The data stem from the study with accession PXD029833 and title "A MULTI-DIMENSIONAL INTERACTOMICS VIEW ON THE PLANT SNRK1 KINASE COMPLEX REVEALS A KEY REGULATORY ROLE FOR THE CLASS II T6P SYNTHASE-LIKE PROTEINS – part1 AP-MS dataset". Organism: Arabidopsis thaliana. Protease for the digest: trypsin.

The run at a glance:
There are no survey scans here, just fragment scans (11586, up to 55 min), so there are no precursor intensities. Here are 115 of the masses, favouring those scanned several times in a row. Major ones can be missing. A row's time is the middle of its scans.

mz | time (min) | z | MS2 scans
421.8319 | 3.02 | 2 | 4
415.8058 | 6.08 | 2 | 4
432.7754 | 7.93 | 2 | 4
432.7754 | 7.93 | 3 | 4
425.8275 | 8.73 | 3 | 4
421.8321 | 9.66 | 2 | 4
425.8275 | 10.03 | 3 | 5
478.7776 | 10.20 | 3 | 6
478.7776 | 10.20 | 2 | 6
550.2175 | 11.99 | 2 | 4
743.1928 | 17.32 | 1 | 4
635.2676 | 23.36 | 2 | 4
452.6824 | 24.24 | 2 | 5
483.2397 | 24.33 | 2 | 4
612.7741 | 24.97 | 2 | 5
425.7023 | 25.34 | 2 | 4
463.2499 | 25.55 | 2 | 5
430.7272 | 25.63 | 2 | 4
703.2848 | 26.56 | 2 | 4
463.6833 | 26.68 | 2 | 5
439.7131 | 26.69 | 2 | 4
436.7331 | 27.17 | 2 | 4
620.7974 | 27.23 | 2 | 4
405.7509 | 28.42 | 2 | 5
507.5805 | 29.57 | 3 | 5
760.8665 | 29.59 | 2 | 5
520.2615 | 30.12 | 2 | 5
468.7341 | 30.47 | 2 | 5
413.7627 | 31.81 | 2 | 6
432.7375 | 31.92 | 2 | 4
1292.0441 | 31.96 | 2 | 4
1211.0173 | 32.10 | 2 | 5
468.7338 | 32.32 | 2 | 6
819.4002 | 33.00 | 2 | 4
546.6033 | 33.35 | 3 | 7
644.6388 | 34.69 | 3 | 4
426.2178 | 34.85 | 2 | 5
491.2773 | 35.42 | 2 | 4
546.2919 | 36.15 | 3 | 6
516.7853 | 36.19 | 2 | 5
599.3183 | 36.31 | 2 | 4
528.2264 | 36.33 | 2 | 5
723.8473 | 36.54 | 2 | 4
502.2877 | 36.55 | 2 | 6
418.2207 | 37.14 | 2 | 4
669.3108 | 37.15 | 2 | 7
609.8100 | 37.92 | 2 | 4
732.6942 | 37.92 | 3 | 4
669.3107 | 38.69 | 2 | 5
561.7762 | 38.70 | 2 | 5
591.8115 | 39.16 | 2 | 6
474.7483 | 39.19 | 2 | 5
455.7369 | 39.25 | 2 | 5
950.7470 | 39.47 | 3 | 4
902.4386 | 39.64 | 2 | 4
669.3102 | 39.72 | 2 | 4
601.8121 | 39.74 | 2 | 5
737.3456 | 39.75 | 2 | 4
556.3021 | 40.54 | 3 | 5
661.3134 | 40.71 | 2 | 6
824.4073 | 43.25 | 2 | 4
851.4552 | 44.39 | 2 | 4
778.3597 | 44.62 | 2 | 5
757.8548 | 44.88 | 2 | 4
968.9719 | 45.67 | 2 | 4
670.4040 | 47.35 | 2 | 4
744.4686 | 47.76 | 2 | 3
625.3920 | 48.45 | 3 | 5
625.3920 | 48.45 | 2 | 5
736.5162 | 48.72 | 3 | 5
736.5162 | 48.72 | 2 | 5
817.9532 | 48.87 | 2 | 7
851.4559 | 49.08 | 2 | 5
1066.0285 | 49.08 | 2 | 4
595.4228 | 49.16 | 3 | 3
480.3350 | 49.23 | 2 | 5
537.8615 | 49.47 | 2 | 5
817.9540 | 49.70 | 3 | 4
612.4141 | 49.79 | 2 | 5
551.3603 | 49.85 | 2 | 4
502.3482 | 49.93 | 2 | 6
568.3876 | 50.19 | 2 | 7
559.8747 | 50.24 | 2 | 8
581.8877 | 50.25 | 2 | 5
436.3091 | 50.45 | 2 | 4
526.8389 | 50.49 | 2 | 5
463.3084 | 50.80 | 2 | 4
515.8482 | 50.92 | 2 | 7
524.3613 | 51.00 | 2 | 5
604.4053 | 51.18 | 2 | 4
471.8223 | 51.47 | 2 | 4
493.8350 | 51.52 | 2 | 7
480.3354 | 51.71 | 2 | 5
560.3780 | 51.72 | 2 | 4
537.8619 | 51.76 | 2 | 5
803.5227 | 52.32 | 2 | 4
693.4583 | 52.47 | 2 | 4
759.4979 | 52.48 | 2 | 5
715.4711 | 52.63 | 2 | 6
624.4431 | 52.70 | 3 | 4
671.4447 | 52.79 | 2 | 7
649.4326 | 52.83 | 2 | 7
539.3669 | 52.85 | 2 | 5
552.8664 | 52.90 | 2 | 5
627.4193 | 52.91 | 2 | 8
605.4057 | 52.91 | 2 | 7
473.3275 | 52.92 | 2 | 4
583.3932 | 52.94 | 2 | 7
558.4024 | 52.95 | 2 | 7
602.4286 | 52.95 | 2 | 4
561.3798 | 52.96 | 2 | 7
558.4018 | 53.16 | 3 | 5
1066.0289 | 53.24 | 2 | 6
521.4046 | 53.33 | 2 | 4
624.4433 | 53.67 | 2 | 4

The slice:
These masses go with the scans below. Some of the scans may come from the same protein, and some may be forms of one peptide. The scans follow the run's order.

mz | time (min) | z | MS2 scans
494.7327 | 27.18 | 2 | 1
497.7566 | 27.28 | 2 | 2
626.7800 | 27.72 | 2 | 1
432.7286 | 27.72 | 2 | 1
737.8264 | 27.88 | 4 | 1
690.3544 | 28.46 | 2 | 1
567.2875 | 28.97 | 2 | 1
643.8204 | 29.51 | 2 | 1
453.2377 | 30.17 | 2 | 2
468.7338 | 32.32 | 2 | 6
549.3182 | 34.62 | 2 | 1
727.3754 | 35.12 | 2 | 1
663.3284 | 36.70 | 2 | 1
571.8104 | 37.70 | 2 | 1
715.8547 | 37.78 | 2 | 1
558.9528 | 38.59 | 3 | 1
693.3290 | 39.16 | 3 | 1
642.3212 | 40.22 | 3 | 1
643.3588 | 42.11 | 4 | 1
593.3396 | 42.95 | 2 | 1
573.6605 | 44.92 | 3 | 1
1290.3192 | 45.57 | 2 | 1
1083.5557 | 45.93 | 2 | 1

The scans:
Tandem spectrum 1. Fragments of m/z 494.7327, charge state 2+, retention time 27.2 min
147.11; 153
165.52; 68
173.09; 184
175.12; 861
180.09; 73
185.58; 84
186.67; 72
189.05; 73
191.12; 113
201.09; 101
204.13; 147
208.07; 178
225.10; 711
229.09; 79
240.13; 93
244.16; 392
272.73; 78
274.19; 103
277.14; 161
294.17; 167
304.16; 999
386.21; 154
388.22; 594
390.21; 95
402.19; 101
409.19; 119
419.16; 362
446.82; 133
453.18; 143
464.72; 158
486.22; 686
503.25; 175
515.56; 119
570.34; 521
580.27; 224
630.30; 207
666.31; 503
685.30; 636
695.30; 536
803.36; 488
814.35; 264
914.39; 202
Best match: HRDFEER [0.95]
Protein: Ribonuclease TUDOR 1 (TSN1, Q8VZG7) (or a close relative)
Peak labels: {"y1": 175.12, "b2-NH3": 277.14, "b2": 294.17, "y2": 304.16, "b3": 409.19, "parent-NH3^2+": 486.22, "y4": 580.27, "b5": 685.30, "y5": 695.30, "b6": 814.35}

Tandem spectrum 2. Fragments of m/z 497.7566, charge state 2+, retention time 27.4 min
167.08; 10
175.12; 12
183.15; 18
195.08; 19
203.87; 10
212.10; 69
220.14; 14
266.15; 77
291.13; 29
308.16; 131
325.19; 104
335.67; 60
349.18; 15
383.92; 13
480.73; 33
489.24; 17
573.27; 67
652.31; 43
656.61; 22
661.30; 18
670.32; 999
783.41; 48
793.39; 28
Best match: NPLPSHSSR [0.99]
Protein: Ubiquitin-like domain-containing protein (C24_LOCUS23158, A0A5S9Y728)
Peak labels: {"y1": 175.12, "b2-NH3": 195.08, "b2": 212.10, "b3-NH3": 308.16, "b3": 325.19, "y6^2+": 335.67, "y3": 349.18, "parent-NH3^2+": 489.24, "y5": 573.27, "y6-H2O": 652.31, "y6": 670.32, "y7": 783.41}

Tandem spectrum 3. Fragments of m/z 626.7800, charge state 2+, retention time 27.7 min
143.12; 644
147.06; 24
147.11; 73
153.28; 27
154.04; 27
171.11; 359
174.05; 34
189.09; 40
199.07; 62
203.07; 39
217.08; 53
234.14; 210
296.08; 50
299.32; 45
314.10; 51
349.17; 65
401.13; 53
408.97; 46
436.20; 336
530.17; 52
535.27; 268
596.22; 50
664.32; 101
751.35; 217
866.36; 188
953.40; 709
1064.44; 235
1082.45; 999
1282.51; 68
Best match: AVESDSEVSDSK [0.99]
Protein: Lon protease homolog 1, mitochondrial (LON1, P93655)
Peak labels: {"a2": 143.12, "b2": 171.11, "internal ES-CO": 189.09, "internal ES-H2O": 199.07, "internal SD": 203.07, "internal ES": 217.08, "y2": 234.14, "y3": 349.17, "y4": 436.20, "y5": 535.27, "y6": 664.32, "y7": 751.35, "y8": 866.36, "y9": 953.40, "y10-H2O": 1064.44, "y10": 1082.45}

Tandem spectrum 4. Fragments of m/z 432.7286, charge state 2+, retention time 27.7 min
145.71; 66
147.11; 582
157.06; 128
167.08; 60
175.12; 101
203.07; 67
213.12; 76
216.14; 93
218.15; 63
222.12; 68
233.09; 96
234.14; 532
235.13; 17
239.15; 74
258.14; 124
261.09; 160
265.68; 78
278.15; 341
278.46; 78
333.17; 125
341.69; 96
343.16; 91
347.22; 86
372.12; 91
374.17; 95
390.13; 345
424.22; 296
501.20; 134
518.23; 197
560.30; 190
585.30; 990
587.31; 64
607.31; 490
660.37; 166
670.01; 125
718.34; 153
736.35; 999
Best match: KEMEISK [0.98]
Protein: Lon protease homolog 1, mitochondrial (LON1, P93655)
Peak labels: {"y1": 147.11, "y2-H2O": 216.14, "internal EM-CO": 233.09, "y2": 234.14, "b2": 258.14, "internal EM": 261.09, "y3": 347.22, "internal EME-H2O": 372.12, "internal MEI": 374.17, "internal EME": 390.13, "parent-NH3^2+": 424.22, "b4-NH3": 501.20, "b4": 518.23, "y5": 607.31, "b6": 718.34, "y6": 736.35}

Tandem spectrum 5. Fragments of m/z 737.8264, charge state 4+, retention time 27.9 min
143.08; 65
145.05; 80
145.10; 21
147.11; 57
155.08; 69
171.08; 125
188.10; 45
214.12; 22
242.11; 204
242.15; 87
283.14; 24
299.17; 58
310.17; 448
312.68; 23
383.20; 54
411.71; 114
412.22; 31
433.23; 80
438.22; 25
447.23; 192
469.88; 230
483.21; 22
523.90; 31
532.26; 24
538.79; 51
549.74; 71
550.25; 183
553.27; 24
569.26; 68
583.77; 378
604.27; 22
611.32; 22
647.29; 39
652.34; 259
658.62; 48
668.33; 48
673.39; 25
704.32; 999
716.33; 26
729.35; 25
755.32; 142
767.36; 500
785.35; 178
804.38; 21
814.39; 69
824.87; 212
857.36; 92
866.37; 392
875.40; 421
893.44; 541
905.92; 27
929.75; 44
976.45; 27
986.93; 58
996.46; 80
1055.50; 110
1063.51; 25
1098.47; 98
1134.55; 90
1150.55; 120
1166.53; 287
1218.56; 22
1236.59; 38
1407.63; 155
Best match: no reliable match

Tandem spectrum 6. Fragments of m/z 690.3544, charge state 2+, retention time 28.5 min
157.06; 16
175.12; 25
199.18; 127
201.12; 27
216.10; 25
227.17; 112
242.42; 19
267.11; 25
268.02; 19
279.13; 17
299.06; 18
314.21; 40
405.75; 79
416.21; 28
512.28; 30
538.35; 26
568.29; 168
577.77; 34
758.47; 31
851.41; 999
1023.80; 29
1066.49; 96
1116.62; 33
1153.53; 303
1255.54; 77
Best match: ILSSQPADQHQR [0.90]
Protein: hypothetical protein (AXX17_At5g05620, A0A384L334)
Peak labels: {"y1": 175.12, "a2": 199.18, "internal LS": 201.12, "internal SQ": 216.10, "b2": 227.17, "b3": 314.21, "internal LSSQ": 416.21, "y4": 568.29, "y7": 851.41, "y9": 1066.49, "y10": 1153.53}

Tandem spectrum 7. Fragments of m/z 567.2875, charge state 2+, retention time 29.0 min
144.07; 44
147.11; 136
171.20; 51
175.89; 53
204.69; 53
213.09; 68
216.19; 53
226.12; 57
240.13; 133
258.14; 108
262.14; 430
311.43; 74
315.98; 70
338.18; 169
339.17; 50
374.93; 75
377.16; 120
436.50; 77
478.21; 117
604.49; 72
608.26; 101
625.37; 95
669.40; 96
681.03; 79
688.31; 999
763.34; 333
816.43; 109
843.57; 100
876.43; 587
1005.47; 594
Best match: KELGVETDDK [0.99]
Protein: Lon protease homolog 1, mitochondrial (LON1, P93655)
Peak labels: {"y1": 147.11, "b2-H2O": 240.13, "b2": 258.14, "y2": 262.14, "y3": 377.16, "y4": 478.21, "y6-H2O": 688.31, "y7": 763.34, "y8": 876.43, "y9": 1005.47}

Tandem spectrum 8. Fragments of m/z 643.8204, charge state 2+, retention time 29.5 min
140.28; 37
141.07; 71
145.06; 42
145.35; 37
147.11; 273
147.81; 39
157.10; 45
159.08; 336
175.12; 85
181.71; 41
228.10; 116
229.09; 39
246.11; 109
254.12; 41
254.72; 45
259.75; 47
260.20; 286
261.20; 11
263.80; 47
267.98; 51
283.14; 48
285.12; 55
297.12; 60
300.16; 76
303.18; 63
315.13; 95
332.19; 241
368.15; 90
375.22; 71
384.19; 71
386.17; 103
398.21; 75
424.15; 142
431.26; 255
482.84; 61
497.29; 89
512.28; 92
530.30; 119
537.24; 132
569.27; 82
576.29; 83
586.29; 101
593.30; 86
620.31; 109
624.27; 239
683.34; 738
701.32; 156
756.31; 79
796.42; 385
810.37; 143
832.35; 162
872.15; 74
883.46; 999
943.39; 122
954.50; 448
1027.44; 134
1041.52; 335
Best match: TGSSASLGNHDIK [0.99]
Protein: ATP-dependent RNA helicase (C24_LOCUS5143, A0A5S9WRL9) (or a close relative)
Peak labels: {"b2-H2O": 141.07, "internal GS": 145.06, "y1": 147.11, "b2": 159.08, "b3-H2O": 228.10, "b3": 246.11, "y2": 260.20, "b4-H2O": 315.13, "y3": 375.22, "b5-H2O": 386.17, "internal GNHD": 424.15, "y4": 512.28, "b7-H2O": 586.29, "y12^2+": 593.30, "y6": 683.34, "y7": 796.42, "y8": 883.46, "y9": 954.50, "b11": 1027.44, "y10": 1041.52}

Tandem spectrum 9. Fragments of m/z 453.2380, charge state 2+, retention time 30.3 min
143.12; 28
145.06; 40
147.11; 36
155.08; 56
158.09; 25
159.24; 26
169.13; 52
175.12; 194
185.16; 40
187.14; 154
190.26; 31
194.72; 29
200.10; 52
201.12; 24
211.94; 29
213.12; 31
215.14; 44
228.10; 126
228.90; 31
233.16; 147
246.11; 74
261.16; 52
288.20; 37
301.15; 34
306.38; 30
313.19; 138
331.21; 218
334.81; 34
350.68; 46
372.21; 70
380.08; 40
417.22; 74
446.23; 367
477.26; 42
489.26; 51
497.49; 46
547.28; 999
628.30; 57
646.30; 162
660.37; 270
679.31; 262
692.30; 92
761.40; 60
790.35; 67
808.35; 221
Best match: no peptide assigned

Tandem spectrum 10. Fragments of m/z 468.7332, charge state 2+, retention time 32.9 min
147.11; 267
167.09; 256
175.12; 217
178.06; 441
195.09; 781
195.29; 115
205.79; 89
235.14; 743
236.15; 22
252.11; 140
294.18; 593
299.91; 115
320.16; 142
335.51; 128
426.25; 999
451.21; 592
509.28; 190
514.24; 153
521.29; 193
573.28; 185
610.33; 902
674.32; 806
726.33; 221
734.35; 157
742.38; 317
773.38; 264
Best match: GHGYVEFK [0.85]
Protein: Serine/arginine-rich splicing factor SR45 (SR45, Q9SEE9)
Peak labels: {"y1": 147.11, "a2": 167.09, "b2": 195.09, "b3": 252.11, "y2": 294.18, "internal GYV": 320.16, "b5": 514.24, "y6": 742.38}

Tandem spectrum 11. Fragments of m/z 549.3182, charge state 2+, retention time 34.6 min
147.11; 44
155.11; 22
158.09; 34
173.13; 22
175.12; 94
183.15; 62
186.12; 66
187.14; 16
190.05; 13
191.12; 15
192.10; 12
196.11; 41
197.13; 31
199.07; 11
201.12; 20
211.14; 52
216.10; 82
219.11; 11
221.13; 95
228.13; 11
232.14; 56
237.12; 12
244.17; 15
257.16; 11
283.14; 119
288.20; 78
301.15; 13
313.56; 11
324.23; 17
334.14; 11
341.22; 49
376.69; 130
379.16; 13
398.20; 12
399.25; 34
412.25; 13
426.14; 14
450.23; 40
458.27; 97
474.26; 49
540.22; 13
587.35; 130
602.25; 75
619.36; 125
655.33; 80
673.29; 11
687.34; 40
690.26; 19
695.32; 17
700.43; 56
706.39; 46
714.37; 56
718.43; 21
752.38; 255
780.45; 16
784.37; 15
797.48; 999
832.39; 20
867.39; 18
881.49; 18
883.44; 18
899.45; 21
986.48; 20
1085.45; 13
Best match: DGKPIIIEGR [0.99]
Protein: Uncharacterized protein MCI2.1 (MCI2.1, Q94EZ5)
Peak labels: {"y1-NH3": 158.09, "y1": 175.12, "internal PI-CO": 183.15, "internal GK": 186.12, "internal PI": 211.14, "y2": 232.14, "b3-H2O": 283.14, "b3": 301.15, "internal PII": 324.23, "b4": 398.20, "y7^2+": 399.25, "y4": 474.26, "y5": 587.35, "y6": 700.43, "y7-NH3": 780.45, "y7": 797.48}

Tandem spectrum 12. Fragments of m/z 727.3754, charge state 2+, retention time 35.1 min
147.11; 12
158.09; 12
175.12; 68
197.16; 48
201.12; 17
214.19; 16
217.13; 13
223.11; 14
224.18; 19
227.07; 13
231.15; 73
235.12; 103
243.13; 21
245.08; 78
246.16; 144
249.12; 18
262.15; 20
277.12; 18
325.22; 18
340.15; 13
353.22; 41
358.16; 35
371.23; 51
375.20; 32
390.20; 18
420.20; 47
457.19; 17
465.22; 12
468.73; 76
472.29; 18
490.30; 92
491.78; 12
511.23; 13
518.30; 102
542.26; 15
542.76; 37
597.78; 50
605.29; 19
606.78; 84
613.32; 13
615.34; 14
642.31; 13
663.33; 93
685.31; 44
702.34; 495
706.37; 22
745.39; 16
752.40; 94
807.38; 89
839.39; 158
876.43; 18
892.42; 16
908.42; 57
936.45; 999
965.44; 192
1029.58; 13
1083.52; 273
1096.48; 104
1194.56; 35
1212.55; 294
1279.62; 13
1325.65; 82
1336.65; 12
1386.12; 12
Best match: KIEFPHPTEEAR [0.99]
Protein: 26S proteasome regulatory subunit 6A homolog A (RPT5A, Q9SEI2) (or a close relative)
Peak labels: {"y1-NH3": 158.09, "y1": 175.12, "a2": 214.19, "b2-H2O": 224.18, "internal PH": 235.12, "internal IE": 243.13, "y2": 246.16, "internal EF-CO": 249.12, "internal EF": 277.12, "b3-H2O": 353.22, "b3": 371.23, "y3": 375.20, "internal IEF": 390.20, "y7^2+": 420.20, "internal PTEE": 457.19, "y8^2+": 468.73, "a4": 490.30, "internal EFPH": 511.23, "b4": 518.30, "y9^2+": 542.26, "y10-H2O^2+": 597.78, "y5": 605.29, "y10^2+": 606.78, "b5": 615.34, "y11^2+": 663.33, "y6-NH3": 685.31, "y6": 702.34, "b6": 752.40, "y7": 839.39, "y8": 936.45, "y9": 1083.52, "y10-H2O": 1194.56, "y10": 1212.55, "b11": 1279.62, "y11": 1325.65}

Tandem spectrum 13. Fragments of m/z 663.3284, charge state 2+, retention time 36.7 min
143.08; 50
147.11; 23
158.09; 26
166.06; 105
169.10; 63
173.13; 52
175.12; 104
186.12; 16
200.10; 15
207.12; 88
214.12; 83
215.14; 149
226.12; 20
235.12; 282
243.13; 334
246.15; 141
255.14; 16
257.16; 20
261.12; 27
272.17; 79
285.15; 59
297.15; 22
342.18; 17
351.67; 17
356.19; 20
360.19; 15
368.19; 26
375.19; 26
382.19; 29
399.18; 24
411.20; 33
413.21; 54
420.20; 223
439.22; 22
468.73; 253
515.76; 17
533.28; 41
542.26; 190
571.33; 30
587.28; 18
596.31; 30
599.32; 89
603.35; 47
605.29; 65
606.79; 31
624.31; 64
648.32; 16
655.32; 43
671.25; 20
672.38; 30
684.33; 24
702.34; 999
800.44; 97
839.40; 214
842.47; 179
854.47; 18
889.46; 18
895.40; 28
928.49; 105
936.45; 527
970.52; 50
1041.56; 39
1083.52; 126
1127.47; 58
Compared with scan 12, this peptide measures about 128.09 Da lighter. The peaks in common include that scan's y6, y7, y7^2+, y8, y8^2+, y9, y9^2+ and y10^2+. Shifted by that mass: that scan's b3 to 243.13 (b2 here), b6 to 624.31 (b5 here).
Best match: IEFPHPTEEAR [0.99]
Protein: 26S proteasome regulatory subunit 6A homolog A (RPT5A, Q9SEI2) (or a close relative)
Peak labels: {"y1-NH3": 158.09, "y1": 175.12, "internal PH-CO": 207.12, "a2": 215.14, "internal PH": 235.12, "b2": 243.13, "y2": 246.15, "y6^2+": 351.67, "y3": 375.19, "internal FPH": 382.19, "y7-H2O^2+": 411.20, "y7^2+": 420.20, "y8^2+": 468.73, "y9^2+": 542.26, "y5-H2O": 587.28, "a5": 596.31, "y5": 605.29, "y10^2+": 606.79, "b5": 624.31, "y6-H2O": 684.33, "y6": 702.34, "y7": 839.40, "y8": 936.45, "y9": 1083.52}

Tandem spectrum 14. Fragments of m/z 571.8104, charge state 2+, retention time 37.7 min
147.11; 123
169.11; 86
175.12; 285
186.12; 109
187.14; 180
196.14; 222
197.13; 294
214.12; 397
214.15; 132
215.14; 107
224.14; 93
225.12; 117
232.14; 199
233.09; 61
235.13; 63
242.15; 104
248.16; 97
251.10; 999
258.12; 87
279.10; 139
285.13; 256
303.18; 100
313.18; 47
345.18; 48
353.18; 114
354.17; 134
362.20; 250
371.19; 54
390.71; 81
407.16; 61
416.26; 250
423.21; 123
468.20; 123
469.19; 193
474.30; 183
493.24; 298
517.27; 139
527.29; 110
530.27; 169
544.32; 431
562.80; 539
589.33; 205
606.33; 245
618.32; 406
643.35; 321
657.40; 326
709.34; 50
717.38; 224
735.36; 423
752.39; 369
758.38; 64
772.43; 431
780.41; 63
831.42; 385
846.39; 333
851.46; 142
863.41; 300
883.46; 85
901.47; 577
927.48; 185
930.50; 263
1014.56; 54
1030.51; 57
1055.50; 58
Best match: QLEDLQIQR [0.99]
Protein: Flocculation protein (DUF1296) (At3g07660, Q0WUY5)
Peak labels: {"y1": 175.12, "a2": 214.15, "b2-H2O": 224.14, "b2-NH3": 225.12, "b2": 242.15, "y2": 303.18, "b3-H2O": 353.18, "b3-NH3": 354.17, "b3": 371.19, "y3": 416.26, "b4-H2O": 468.20, "b4-NH3": 469.19, "y4-NH3": 527.29, "y4": 544.32, "parent-H2O^2+": 562.80, "y5": 657.40, "b6-H2O": 709.34, "y6": 772.43, "y7-H2O": 883.46, "y7": 901.47, "y8": 1014.56}

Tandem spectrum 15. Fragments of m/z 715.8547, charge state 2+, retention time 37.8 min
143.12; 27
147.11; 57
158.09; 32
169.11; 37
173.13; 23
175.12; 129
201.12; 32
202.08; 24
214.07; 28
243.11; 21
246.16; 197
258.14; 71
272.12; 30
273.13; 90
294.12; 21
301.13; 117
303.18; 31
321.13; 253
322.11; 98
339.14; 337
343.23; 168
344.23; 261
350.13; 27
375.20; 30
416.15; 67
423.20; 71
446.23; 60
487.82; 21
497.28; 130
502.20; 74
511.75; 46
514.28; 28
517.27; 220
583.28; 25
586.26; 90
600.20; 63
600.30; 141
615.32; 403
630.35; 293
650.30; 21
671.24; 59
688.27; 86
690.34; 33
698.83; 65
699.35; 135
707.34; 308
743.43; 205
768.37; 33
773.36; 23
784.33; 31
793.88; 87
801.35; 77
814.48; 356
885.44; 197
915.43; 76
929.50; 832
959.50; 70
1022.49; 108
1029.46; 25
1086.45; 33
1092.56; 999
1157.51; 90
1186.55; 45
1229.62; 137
Best match: SNHYDALLAAEAR [0.99]
Protein: Ribonuclease TUDOR 1 (TSN1, Q8VZG7) (or a close relative)
Peak labels: {"y1-NH3": 158.09, "y1": 175.12, "b2": 202.08, "y2": 246.16, "internal AAE": 272.12, "internal HY-CO": 273.13, "internal HY": 301.13, "b3-H2O": 321.13, "b3": 339.14, "internal YDA": 350.13, "y3": 375.20, "internal HYD": 416.15, "y4": 446.23, "b4": 502.20, "y5": 517.27, "b5-NH3": 600.20, "y11^2+": 615.32, "y6": 630.35, "b6-NH3": 671.24, "b6": 688.27, "parent-NH3^2+": 707.34, "y7": 743.43, "b7-NH3": 784.33, "b7": 801.35, "y8": 814.48, "y9": 929.50, "y10": 1092.56, "y11": 1229.62}

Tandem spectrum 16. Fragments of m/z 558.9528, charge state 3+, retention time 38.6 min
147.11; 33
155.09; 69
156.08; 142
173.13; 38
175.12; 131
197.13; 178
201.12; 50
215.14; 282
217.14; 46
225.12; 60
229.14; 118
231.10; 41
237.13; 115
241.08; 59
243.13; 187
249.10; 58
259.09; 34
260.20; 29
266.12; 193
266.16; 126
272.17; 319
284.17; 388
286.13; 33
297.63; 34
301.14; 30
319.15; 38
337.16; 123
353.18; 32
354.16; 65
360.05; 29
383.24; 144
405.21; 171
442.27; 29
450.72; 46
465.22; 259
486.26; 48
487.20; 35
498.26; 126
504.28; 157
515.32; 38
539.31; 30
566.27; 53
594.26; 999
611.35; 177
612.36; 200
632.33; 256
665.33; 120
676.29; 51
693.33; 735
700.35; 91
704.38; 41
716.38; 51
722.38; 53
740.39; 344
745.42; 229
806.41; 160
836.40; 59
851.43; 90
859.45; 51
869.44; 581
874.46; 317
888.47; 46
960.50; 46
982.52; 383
Best match: HQAQEVLEELDVHK [0.99]
Protein: Lon protease homolog 1, mitochondrial (LON1, P93655)
Peak labels: {"y1": 147.11, "internal LE-CO": 215.14, "internal LE-H2O": 225.12, "internal EE-CO": 231.10, "internal VH": 237.13, "internal EE-H2O": 241.08, "internal LE": 243.13, "b2-NH3": 249.10, "internal EE": 259.09, "b2": 266.12, "y2-H2O": 266.16, "y2": 284.17, "b5^2+": 297.63, "b3-H2O": 319.15, "b3": 337.16, "y3": 383.24, "b4": 465.22, "internal EELD": 487.20, "y4": 498.26, "b5": 594.26, "y5": 611.35, "a6": 665.33, "b6": 693.33, "y6-H2O": 722.38, "y6": 740.39, "b7": 806.41, "y7-H2O": 851.43, "y7": 869.44, "y8": 982.52}

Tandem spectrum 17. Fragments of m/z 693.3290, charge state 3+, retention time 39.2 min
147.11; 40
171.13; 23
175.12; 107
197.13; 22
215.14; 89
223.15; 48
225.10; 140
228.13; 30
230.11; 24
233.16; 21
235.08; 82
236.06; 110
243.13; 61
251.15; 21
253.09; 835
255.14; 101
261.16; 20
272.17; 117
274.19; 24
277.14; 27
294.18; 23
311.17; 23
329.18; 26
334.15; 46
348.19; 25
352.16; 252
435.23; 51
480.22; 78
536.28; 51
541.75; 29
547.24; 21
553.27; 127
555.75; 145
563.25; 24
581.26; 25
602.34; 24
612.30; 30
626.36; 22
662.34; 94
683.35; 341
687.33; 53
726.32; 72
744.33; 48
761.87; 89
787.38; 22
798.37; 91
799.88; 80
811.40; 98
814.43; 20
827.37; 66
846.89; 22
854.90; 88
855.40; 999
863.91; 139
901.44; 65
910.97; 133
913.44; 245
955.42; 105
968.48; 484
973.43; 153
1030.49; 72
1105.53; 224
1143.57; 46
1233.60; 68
Best match: DHVQTYTQHIGDFTYPR [0.99]
Protein: Lon protease homolog 1, mitochondrial (LON1, P93655)
Peak labels: {"y1": 175.12, "internal HI-CO": 223.15, "a2": 225.10, "internal VQ": 228.13, "internal QT": 230.11, "b2-H2O": 235.08, "internal HI": 251.15, "b2": 253.09, "y2-NH3": 255.14, "y2": 272.17, "internal VQT-H2O": 311.17, "internal VQT": 329.18, "b3-H2O": 334.15, "b3": 352.16, "y3": 435.23, "b4": 480.22, "y4": 536.28, "y9^2+": 553.27, "b9^2+": 555.75, "b5-H2O": 563.25, "b5": 581.26, "b10^2+": 612.30, "y5": 683.35, "parent-H2O^3+": 687.33, "b6-H2O": 726.32, "b6": 744.33, "y6": 798.37, "y13^2+": 799.88, "y14-H2O^2+": 854.90, "y7": 855.40, "y14^2+": 863.91, "y15^2+": 913.44, "b8-H2O": 955.42, "y8": 968.48, "b8": 973.43, "y9": 1105.53, "y10": 1233.60}

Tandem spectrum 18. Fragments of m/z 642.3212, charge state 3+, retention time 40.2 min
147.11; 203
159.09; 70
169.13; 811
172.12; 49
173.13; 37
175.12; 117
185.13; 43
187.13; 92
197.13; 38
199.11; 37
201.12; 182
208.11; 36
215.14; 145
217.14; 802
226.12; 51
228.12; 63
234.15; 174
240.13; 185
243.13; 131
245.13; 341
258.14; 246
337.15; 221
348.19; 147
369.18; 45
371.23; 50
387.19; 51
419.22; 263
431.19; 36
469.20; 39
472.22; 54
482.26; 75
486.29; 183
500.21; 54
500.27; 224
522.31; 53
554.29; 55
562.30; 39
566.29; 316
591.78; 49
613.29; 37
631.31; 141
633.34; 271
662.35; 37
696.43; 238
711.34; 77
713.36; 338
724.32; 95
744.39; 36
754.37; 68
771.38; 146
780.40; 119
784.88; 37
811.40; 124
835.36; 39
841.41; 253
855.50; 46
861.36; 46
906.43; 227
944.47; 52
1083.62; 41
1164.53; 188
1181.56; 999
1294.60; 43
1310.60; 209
Best match: IMLEKEPENQFFANSK [0.99]
Protein: Lon protease homolog 1, mitochondrial (LON1, P93655)
Peak labels: {"y1": 147.11, "internal LE-CO": 215.14, "a2": 217.14, "y2": 234.15, "internal EK-H2O": 240.13, "internal LE": 243.13, "b2": 245.13, "internal EK": 258.14, "y3": 348.19, "internal EKE-H2O": 369.18, "internal LEK": 371.23, "internal EKE": 387.19, "y4": 419.22, "internal PENQ": 469.20, "internal LEKE": 500.27, "y5": 566.29, "y12-NH3^2+": 711.34, "y6": 713.36, "b6": 744.39, "y7": 841.41, "y15^2+": 906.43, "y10-NH3": 1164.53, "y10": 1181.56, "y11": 1310.60}

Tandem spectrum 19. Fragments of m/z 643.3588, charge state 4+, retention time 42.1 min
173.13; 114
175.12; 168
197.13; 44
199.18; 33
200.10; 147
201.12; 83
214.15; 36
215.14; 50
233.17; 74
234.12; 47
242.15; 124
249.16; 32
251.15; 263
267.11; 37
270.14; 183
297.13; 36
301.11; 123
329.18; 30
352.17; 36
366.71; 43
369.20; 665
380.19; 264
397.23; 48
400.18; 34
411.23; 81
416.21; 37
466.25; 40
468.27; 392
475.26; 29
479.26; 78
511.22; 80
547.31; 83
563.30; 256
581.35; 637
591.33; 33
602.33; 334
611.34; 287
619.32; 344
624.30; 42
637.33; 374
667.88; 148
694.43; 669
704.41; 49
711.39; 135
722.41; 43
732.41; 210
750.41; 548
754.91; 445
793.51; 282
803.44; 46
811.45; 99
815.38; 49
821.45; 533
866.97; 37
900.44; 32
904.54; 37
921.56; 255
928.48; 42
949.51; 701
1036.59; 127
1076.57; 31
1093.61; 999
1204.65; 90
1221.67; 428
Best match: LHEVGTLAQISSIQGDQVILVGHR [0.99]
Protein: Lon protease homolog 1, mitochondrial (LON1, P93655)
Peak labels: {"internal IS-CO": 173.13, "y1": 175.12, "internal TL-H2O": 197.13, "internal AQ": 200.10, "internal IS": 201.12, "internal QI-CO": 214.15, "internal TL": 215.14, "internal QI": 242.15, "b2": 251.15, "internal HE": 267.11, "internal QGD": 301.11, "y3-NH3": 352.17, "b7-H2O^2+": 366.71, "y3": 369.20, "b3": 380.19, "internal GDQV": 400.18, "b8^2+": 411.23, "internal QISS": 416.21, "b9-H2O^2+": 466.25, "y4": 468.27, "b9^2+": 475.26, "b4": 479.26, "y10^2+": 547.31, "y5": 581.35, "y11-H2O^2+": 602.33, "y11^2+": 611.34, "b6-H2O": 619.32, "b6": 637.33, "y12^2+": 667.88, "y6": 694.43, "y13^2+": 711.39, "a7": 722.41, "b7-H2O": 732.41, "b7": 750.41, "y14^2+": 754.91, "y7": 793.51, "b8-H2O": 803.44, "y15^2+": 811.45, "b8": 821.45, "y16-NH3^2+": 866.97, "y8-NH3": 904.54, "y8": 921.56, "b9": 949.51, "y9": 1036.59, "y10-NH3": 1076.57, "y10": 1093.61, "y11-NH3": 1204.65, "y11": 1221.67}

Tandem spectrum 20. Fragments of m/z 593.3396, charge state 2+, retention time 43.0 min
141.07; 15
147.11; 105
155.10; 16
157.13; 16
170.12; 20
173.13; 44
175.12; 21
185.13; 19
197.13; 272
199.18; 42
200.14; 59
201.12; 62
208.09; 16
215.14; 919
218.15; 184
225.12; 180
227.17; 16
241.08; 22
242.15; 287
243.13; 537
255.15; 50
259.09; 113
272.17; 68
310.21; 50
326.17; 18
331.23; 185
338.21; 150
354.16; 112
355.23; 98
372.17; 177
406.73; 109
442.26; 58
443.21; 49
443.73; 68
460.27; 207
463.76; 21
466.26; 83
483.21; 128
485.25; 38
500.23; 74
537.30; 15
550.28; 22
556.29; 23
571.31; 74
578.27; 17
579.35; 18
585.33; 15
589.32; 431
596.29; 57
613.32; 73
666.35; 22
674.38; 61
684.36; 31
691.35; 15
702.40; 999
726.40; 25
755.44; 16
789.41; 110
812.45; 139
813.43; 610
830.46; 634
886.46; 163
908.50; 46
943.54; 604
Best match: ELLQLEELAK [0.99]
Protein: Ribonuclease TUDOR 1 (TSN1, Q8VZG7)
Peak labels: {"y1": 147.11, "internal LA-CO": 157.13, "internal LA": 185.13, "internal LL-CO": 199.18, "y2-H2O": 200.14, "y2-NH3": 201.12, "a2": 215.14, "y2": 218.15, "b2-H2O": 225.12, "internal LL": 227.17, "internal EE-H2O": 241.08, "internal LQ": 242.15, "b2": 243.13, "internal EE": 259.09, "y3": 331.23, "b3-H2O": 338.21, "internal LEE-H2O": 354.16, "internal LLQ": 355.23, "internal LEE": 372.17, "y7-H2O^2+": 406.73, "y4-H2O": 442.26, "internal EELA": 443.21, "y4": 460.27, "y8-NH3^2+": 463.76, "b4-H2O": 466.26, "internal LEEL": 485.25, "internal QLEE": 500.23, "y5-H2O": 571.31, "y5": 589.32, "y6": 702.40, "b6": 726.40, "y7-H2O": 812.45, "y7-NH3": 813.43, "y7": 830.46, "y8": 943.54}

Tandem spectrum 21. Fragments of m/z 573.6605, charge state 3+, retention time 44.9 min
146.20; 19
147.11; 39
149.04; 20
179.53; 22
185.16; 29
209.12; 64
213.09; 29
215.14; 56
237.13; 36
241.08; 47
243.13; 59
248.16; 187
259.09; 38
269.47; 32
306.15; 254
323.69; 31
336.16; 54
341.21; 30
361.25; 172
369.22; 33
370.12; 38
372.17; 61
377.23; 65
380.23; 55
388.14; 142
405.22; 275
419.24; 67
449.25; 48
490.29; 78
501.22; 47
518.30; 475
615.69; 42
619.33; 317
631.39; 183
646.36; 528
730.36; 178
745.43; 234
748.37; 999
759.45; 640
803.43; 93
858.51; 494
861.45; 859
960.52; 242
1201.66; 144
Best match: IPAHVLQVIEEELTK [0.99]
Protein: Lon protease homolog 1, mitochondrial (LON1, P93655)
Peak labels: {"y1": 147.11, "internal LT": 215.14, "y4-NH3^2+": 237.13, "internal EE-H2O": 241.08, "internal IE": 243.13, "y2": 248.16, "internal EE": 259.09, "internal PAH": 306.15, "y3": 361.25, "internal EEE-H2O": 370.12, "internal IEE": 372.17, "b7^2+": 380.23, "internal EEE": 388.14, "internal PAHV": 405.22, "b4": 419.24, "b5": 518.30, "y5": 619.33, "b6": 631.39, "internal PAHVLQ": 646.36, "y6-H2O": 730.36, "y6": 748.37, "b7": 759.45, "y14^2+": 803.43, "b8": 858.51, "y7": 861.45, "y8": 960.52, "y10": 1201.66}

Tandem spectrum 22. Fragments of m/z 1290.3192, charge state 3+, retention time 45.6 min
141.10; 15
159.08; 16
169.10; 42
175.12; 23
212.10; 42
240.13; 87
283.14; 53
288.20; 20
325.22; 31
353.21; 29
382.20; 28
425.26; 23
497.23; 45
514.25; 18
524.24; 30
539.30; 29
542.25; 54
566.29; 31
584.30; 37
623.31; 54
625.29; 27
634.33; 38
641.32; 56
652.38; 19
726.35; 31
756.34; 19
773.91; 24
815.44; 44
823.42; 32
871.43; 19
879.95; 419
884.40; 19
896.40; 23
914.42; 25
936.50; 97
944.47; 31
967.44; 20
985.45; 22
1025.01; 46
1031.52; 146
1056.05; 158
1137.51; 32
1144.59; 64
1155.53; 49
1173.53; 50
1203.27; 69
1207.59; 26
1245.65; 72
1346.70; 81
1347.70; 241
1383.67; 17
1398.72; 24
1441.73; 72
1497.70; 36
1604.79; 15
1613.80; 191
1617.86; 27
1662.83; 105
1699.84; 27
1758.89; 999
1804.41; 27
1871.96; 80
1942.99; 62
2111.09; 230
Best match: SATPNAVDQTSTPLASSQPAAIPDSLTTLSEYLNHLR picked at isotope +2 [0.99]
Protein: Ubiquitin-like domain-containing protein (C24_LOCUS23158, A0A5S9Y728)
Peak labels: {"internal PA-CO": 141.10, "b2": 159.08, "internal PA": 169.10, "y1": 175.12, "internal PN": 212.10, "internal PAA": 240.13, "internal PNA": 283.14, "y2": 288.20, "internal PAAI": 353.21, "internal PNAV": 382.20, "y3": 425.26, "internal PNAVD": 497.23, "b6-H2O": 524.24, "y4": 539.30, "b6": 542.25, "internal PLASSQ": 584.30, "b7-H2O": 623.31, "b7": 641.32, "y5": 652.38, "b8": 756.34, "y13^2+": 773.91, "y6": 815.44, "y15-NH3^2+": 871.43, "y15^2+": 879.95, "b9": 884.40, "y16^2+": 936.50, "b10-H2O": 967.44, "b10": 985.45, "y8": 1031.52, "y19^2+": 1056.05, "y9": 1144.59, "b12-H2O": 1155.53, "b12": 1173.53, "y34^3+": 1203.27, "y10": 1245.65, "y11": 1346.70, "y25^2+": 1347.70, "b14": 1383.67, "y27^2+": 1441.73, "y30-H2O^2+": 1604.79, "y30^2+": 1613.80, "y15": 1758.89, "y34^2+": 1804.41, "y16": 1871.96, "y17": 1942.99, "y19": 2111.09}

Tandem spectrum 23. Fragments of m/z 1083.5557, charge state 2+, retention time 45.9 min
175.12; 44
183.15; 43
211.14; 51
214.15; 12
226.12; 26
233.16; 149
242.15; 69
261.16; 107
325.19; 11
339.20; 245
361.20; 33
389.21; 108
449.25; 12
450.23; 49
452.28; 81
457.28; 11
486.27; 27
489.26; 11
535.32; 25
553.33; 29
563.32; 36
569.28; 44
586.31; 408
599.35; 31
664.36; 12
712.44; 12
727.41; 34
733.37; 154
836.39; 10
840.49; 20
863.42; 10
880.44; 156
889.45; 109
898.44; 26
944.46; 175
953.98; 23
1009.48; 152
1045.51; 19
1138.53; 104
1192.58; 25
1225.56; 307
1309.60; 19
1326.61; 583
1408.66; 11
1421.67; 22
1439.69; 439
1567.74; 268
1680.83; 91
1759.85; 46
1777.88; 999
Best match: FLQPLQLTSEEFFPQWR [0.99]
Protein: AP-2 complex subunit alpha-1 (ALPHA-ADR, Q8LPL6) (or a close relative)
Peak labels: {"y1": 175.12, "internal PL-CO": 183.15, "internal PL": 211.14, "internal LQ-CO": 214.15, "internal QP": 226.12, "a2": 233.16, "internal LQ": 242.15, "b2": 261.16, "internal LQP": 339.20, "y2": 361.20, "b3": 389.21, "internal LQPL": 452.28, "b4": 486.27, "y3": 489.26, "internal PLQLT": 553.33, "y4-NH3": 569.28, "y4": 586.31, "b5": 599.35, "b6": 727.41, "y5": 733.37, "b7": 840.49, "y6-NH3": 863.42, "y6": 880.44, "y14^2+": 889.45, "y15-H2O^2+": 944.46, "y7": 1009.48, "y8": 1138.53, "y9": 1225.56, "y10": 1326.61, "y11-H2O": 1421.67, "y11": 1439.69, "y12": 1567.74, "y13": 1680.83, "y14": 1777.88}

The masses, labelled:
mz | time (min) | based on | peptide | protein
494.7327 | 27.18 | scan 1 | HRDFEER | TSN1 (or a close relative)
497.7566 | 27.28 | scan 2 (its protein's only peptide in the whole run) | NPLPSHSSR | Ubiquitin-like domain-containing protein (A0A5S9Y728) (rests on one peptide)
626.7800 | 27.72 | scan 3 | AVESDSEVSDSK | LON1
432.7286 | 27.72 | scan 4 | KEMEISK | LON1
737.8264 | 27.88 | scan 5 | unknown | -
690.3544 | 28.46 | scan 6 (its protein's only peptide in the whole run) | ILSSQPADQHQR | hypothetical protein (A0A384L334) (rests on one peptide)
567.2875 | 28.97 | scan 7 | KELGVETDDK | LON1
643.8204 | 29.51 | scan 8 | TGSSASLGNHDIK | ATP-dependent RNA helicase (A0A5S9WRL9) (or a close relative)
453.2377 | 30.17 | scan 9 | unknown | -
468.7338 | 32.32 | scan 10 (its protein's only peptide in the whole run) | GHGYVEFK | SR45 (rests on one peptide)
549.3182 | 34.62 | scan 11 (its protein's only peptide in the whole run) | DGKPIIIEGR | MCI2.1 (rests on one peptide)
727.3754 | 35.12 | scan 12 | KIEFPHPTEEAR | RPT5A (or a close relative)
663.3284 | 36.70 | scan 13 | IEFPHPTEEAR | RPT5A (or a close relative)
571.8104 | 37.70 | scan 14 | QLEDLQIQR | Flocculation protein (DUF1296) (Q0WUY5)
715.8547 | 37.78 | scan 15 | SNHYDALLAAEAR | TSN1 (or a close relative)
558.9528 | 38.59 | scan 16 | HQAQEVLEELDVHK | LON1
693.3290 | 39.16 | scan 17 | DHVQTYTQHIGDFTYPR | LON1
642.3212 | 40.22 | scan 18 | IMLEKEPENQFFANSK | LON1
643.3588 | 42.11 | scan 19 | LHEVGTLAQISSIQGDQVILVGHR | LON1
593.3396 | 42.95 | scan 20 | ELLQLEELAK | TSN1
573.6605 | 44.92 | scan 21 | IPAHVLQVIEEELTK | LON1
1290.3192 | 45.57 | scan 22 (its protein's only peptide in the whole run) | SATPNAVDQTSTPLASSQPAAIPDSLTTLSEYLNHLR picked at isotope +2 | Ubiquitin-like domain-containing protein (A0A5S9Y728) (rests on one peptide)
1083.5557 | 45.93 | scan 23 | FLQPLQLTSEEFFPQWR | ALPHA-ADR (or a close relative)

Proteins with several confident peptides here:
- Scans 1, 15 and 20: 3 peptides of Ribonuclease TUDOR 1 (TSN1, Q8VZG7). These scans cover residues 133-142 and 527-546 of its 991 residues. 2 of the peptides could also come from a close relative.
- Scans 2 and 22: 2 peptides of Ubiquitin-like domain-containing protein (C24_LOCUS23158, A0A5S9Y728). These scans cover residues 219-255 and 390-398 of its 671 residues.
- Scans 3, 4, 7, 16, 17, 18, 19 and 21: 8 peptides of Lon protease homolog 1, mitochondrial (LON1, P93655). These scans cover residues 71-82, 175-198, 253-269, 283-296, 307-313, 344-353, 371-385 and 810-825 of its 940 residues.
- Scans 12 and 13: 2 peptides of 26S proteasome regulatory subunit 6A homolog A (RPT5A, Q9SEI2). These scans cover residues 336-347 of its 424 residues. Each could also come from a close relative.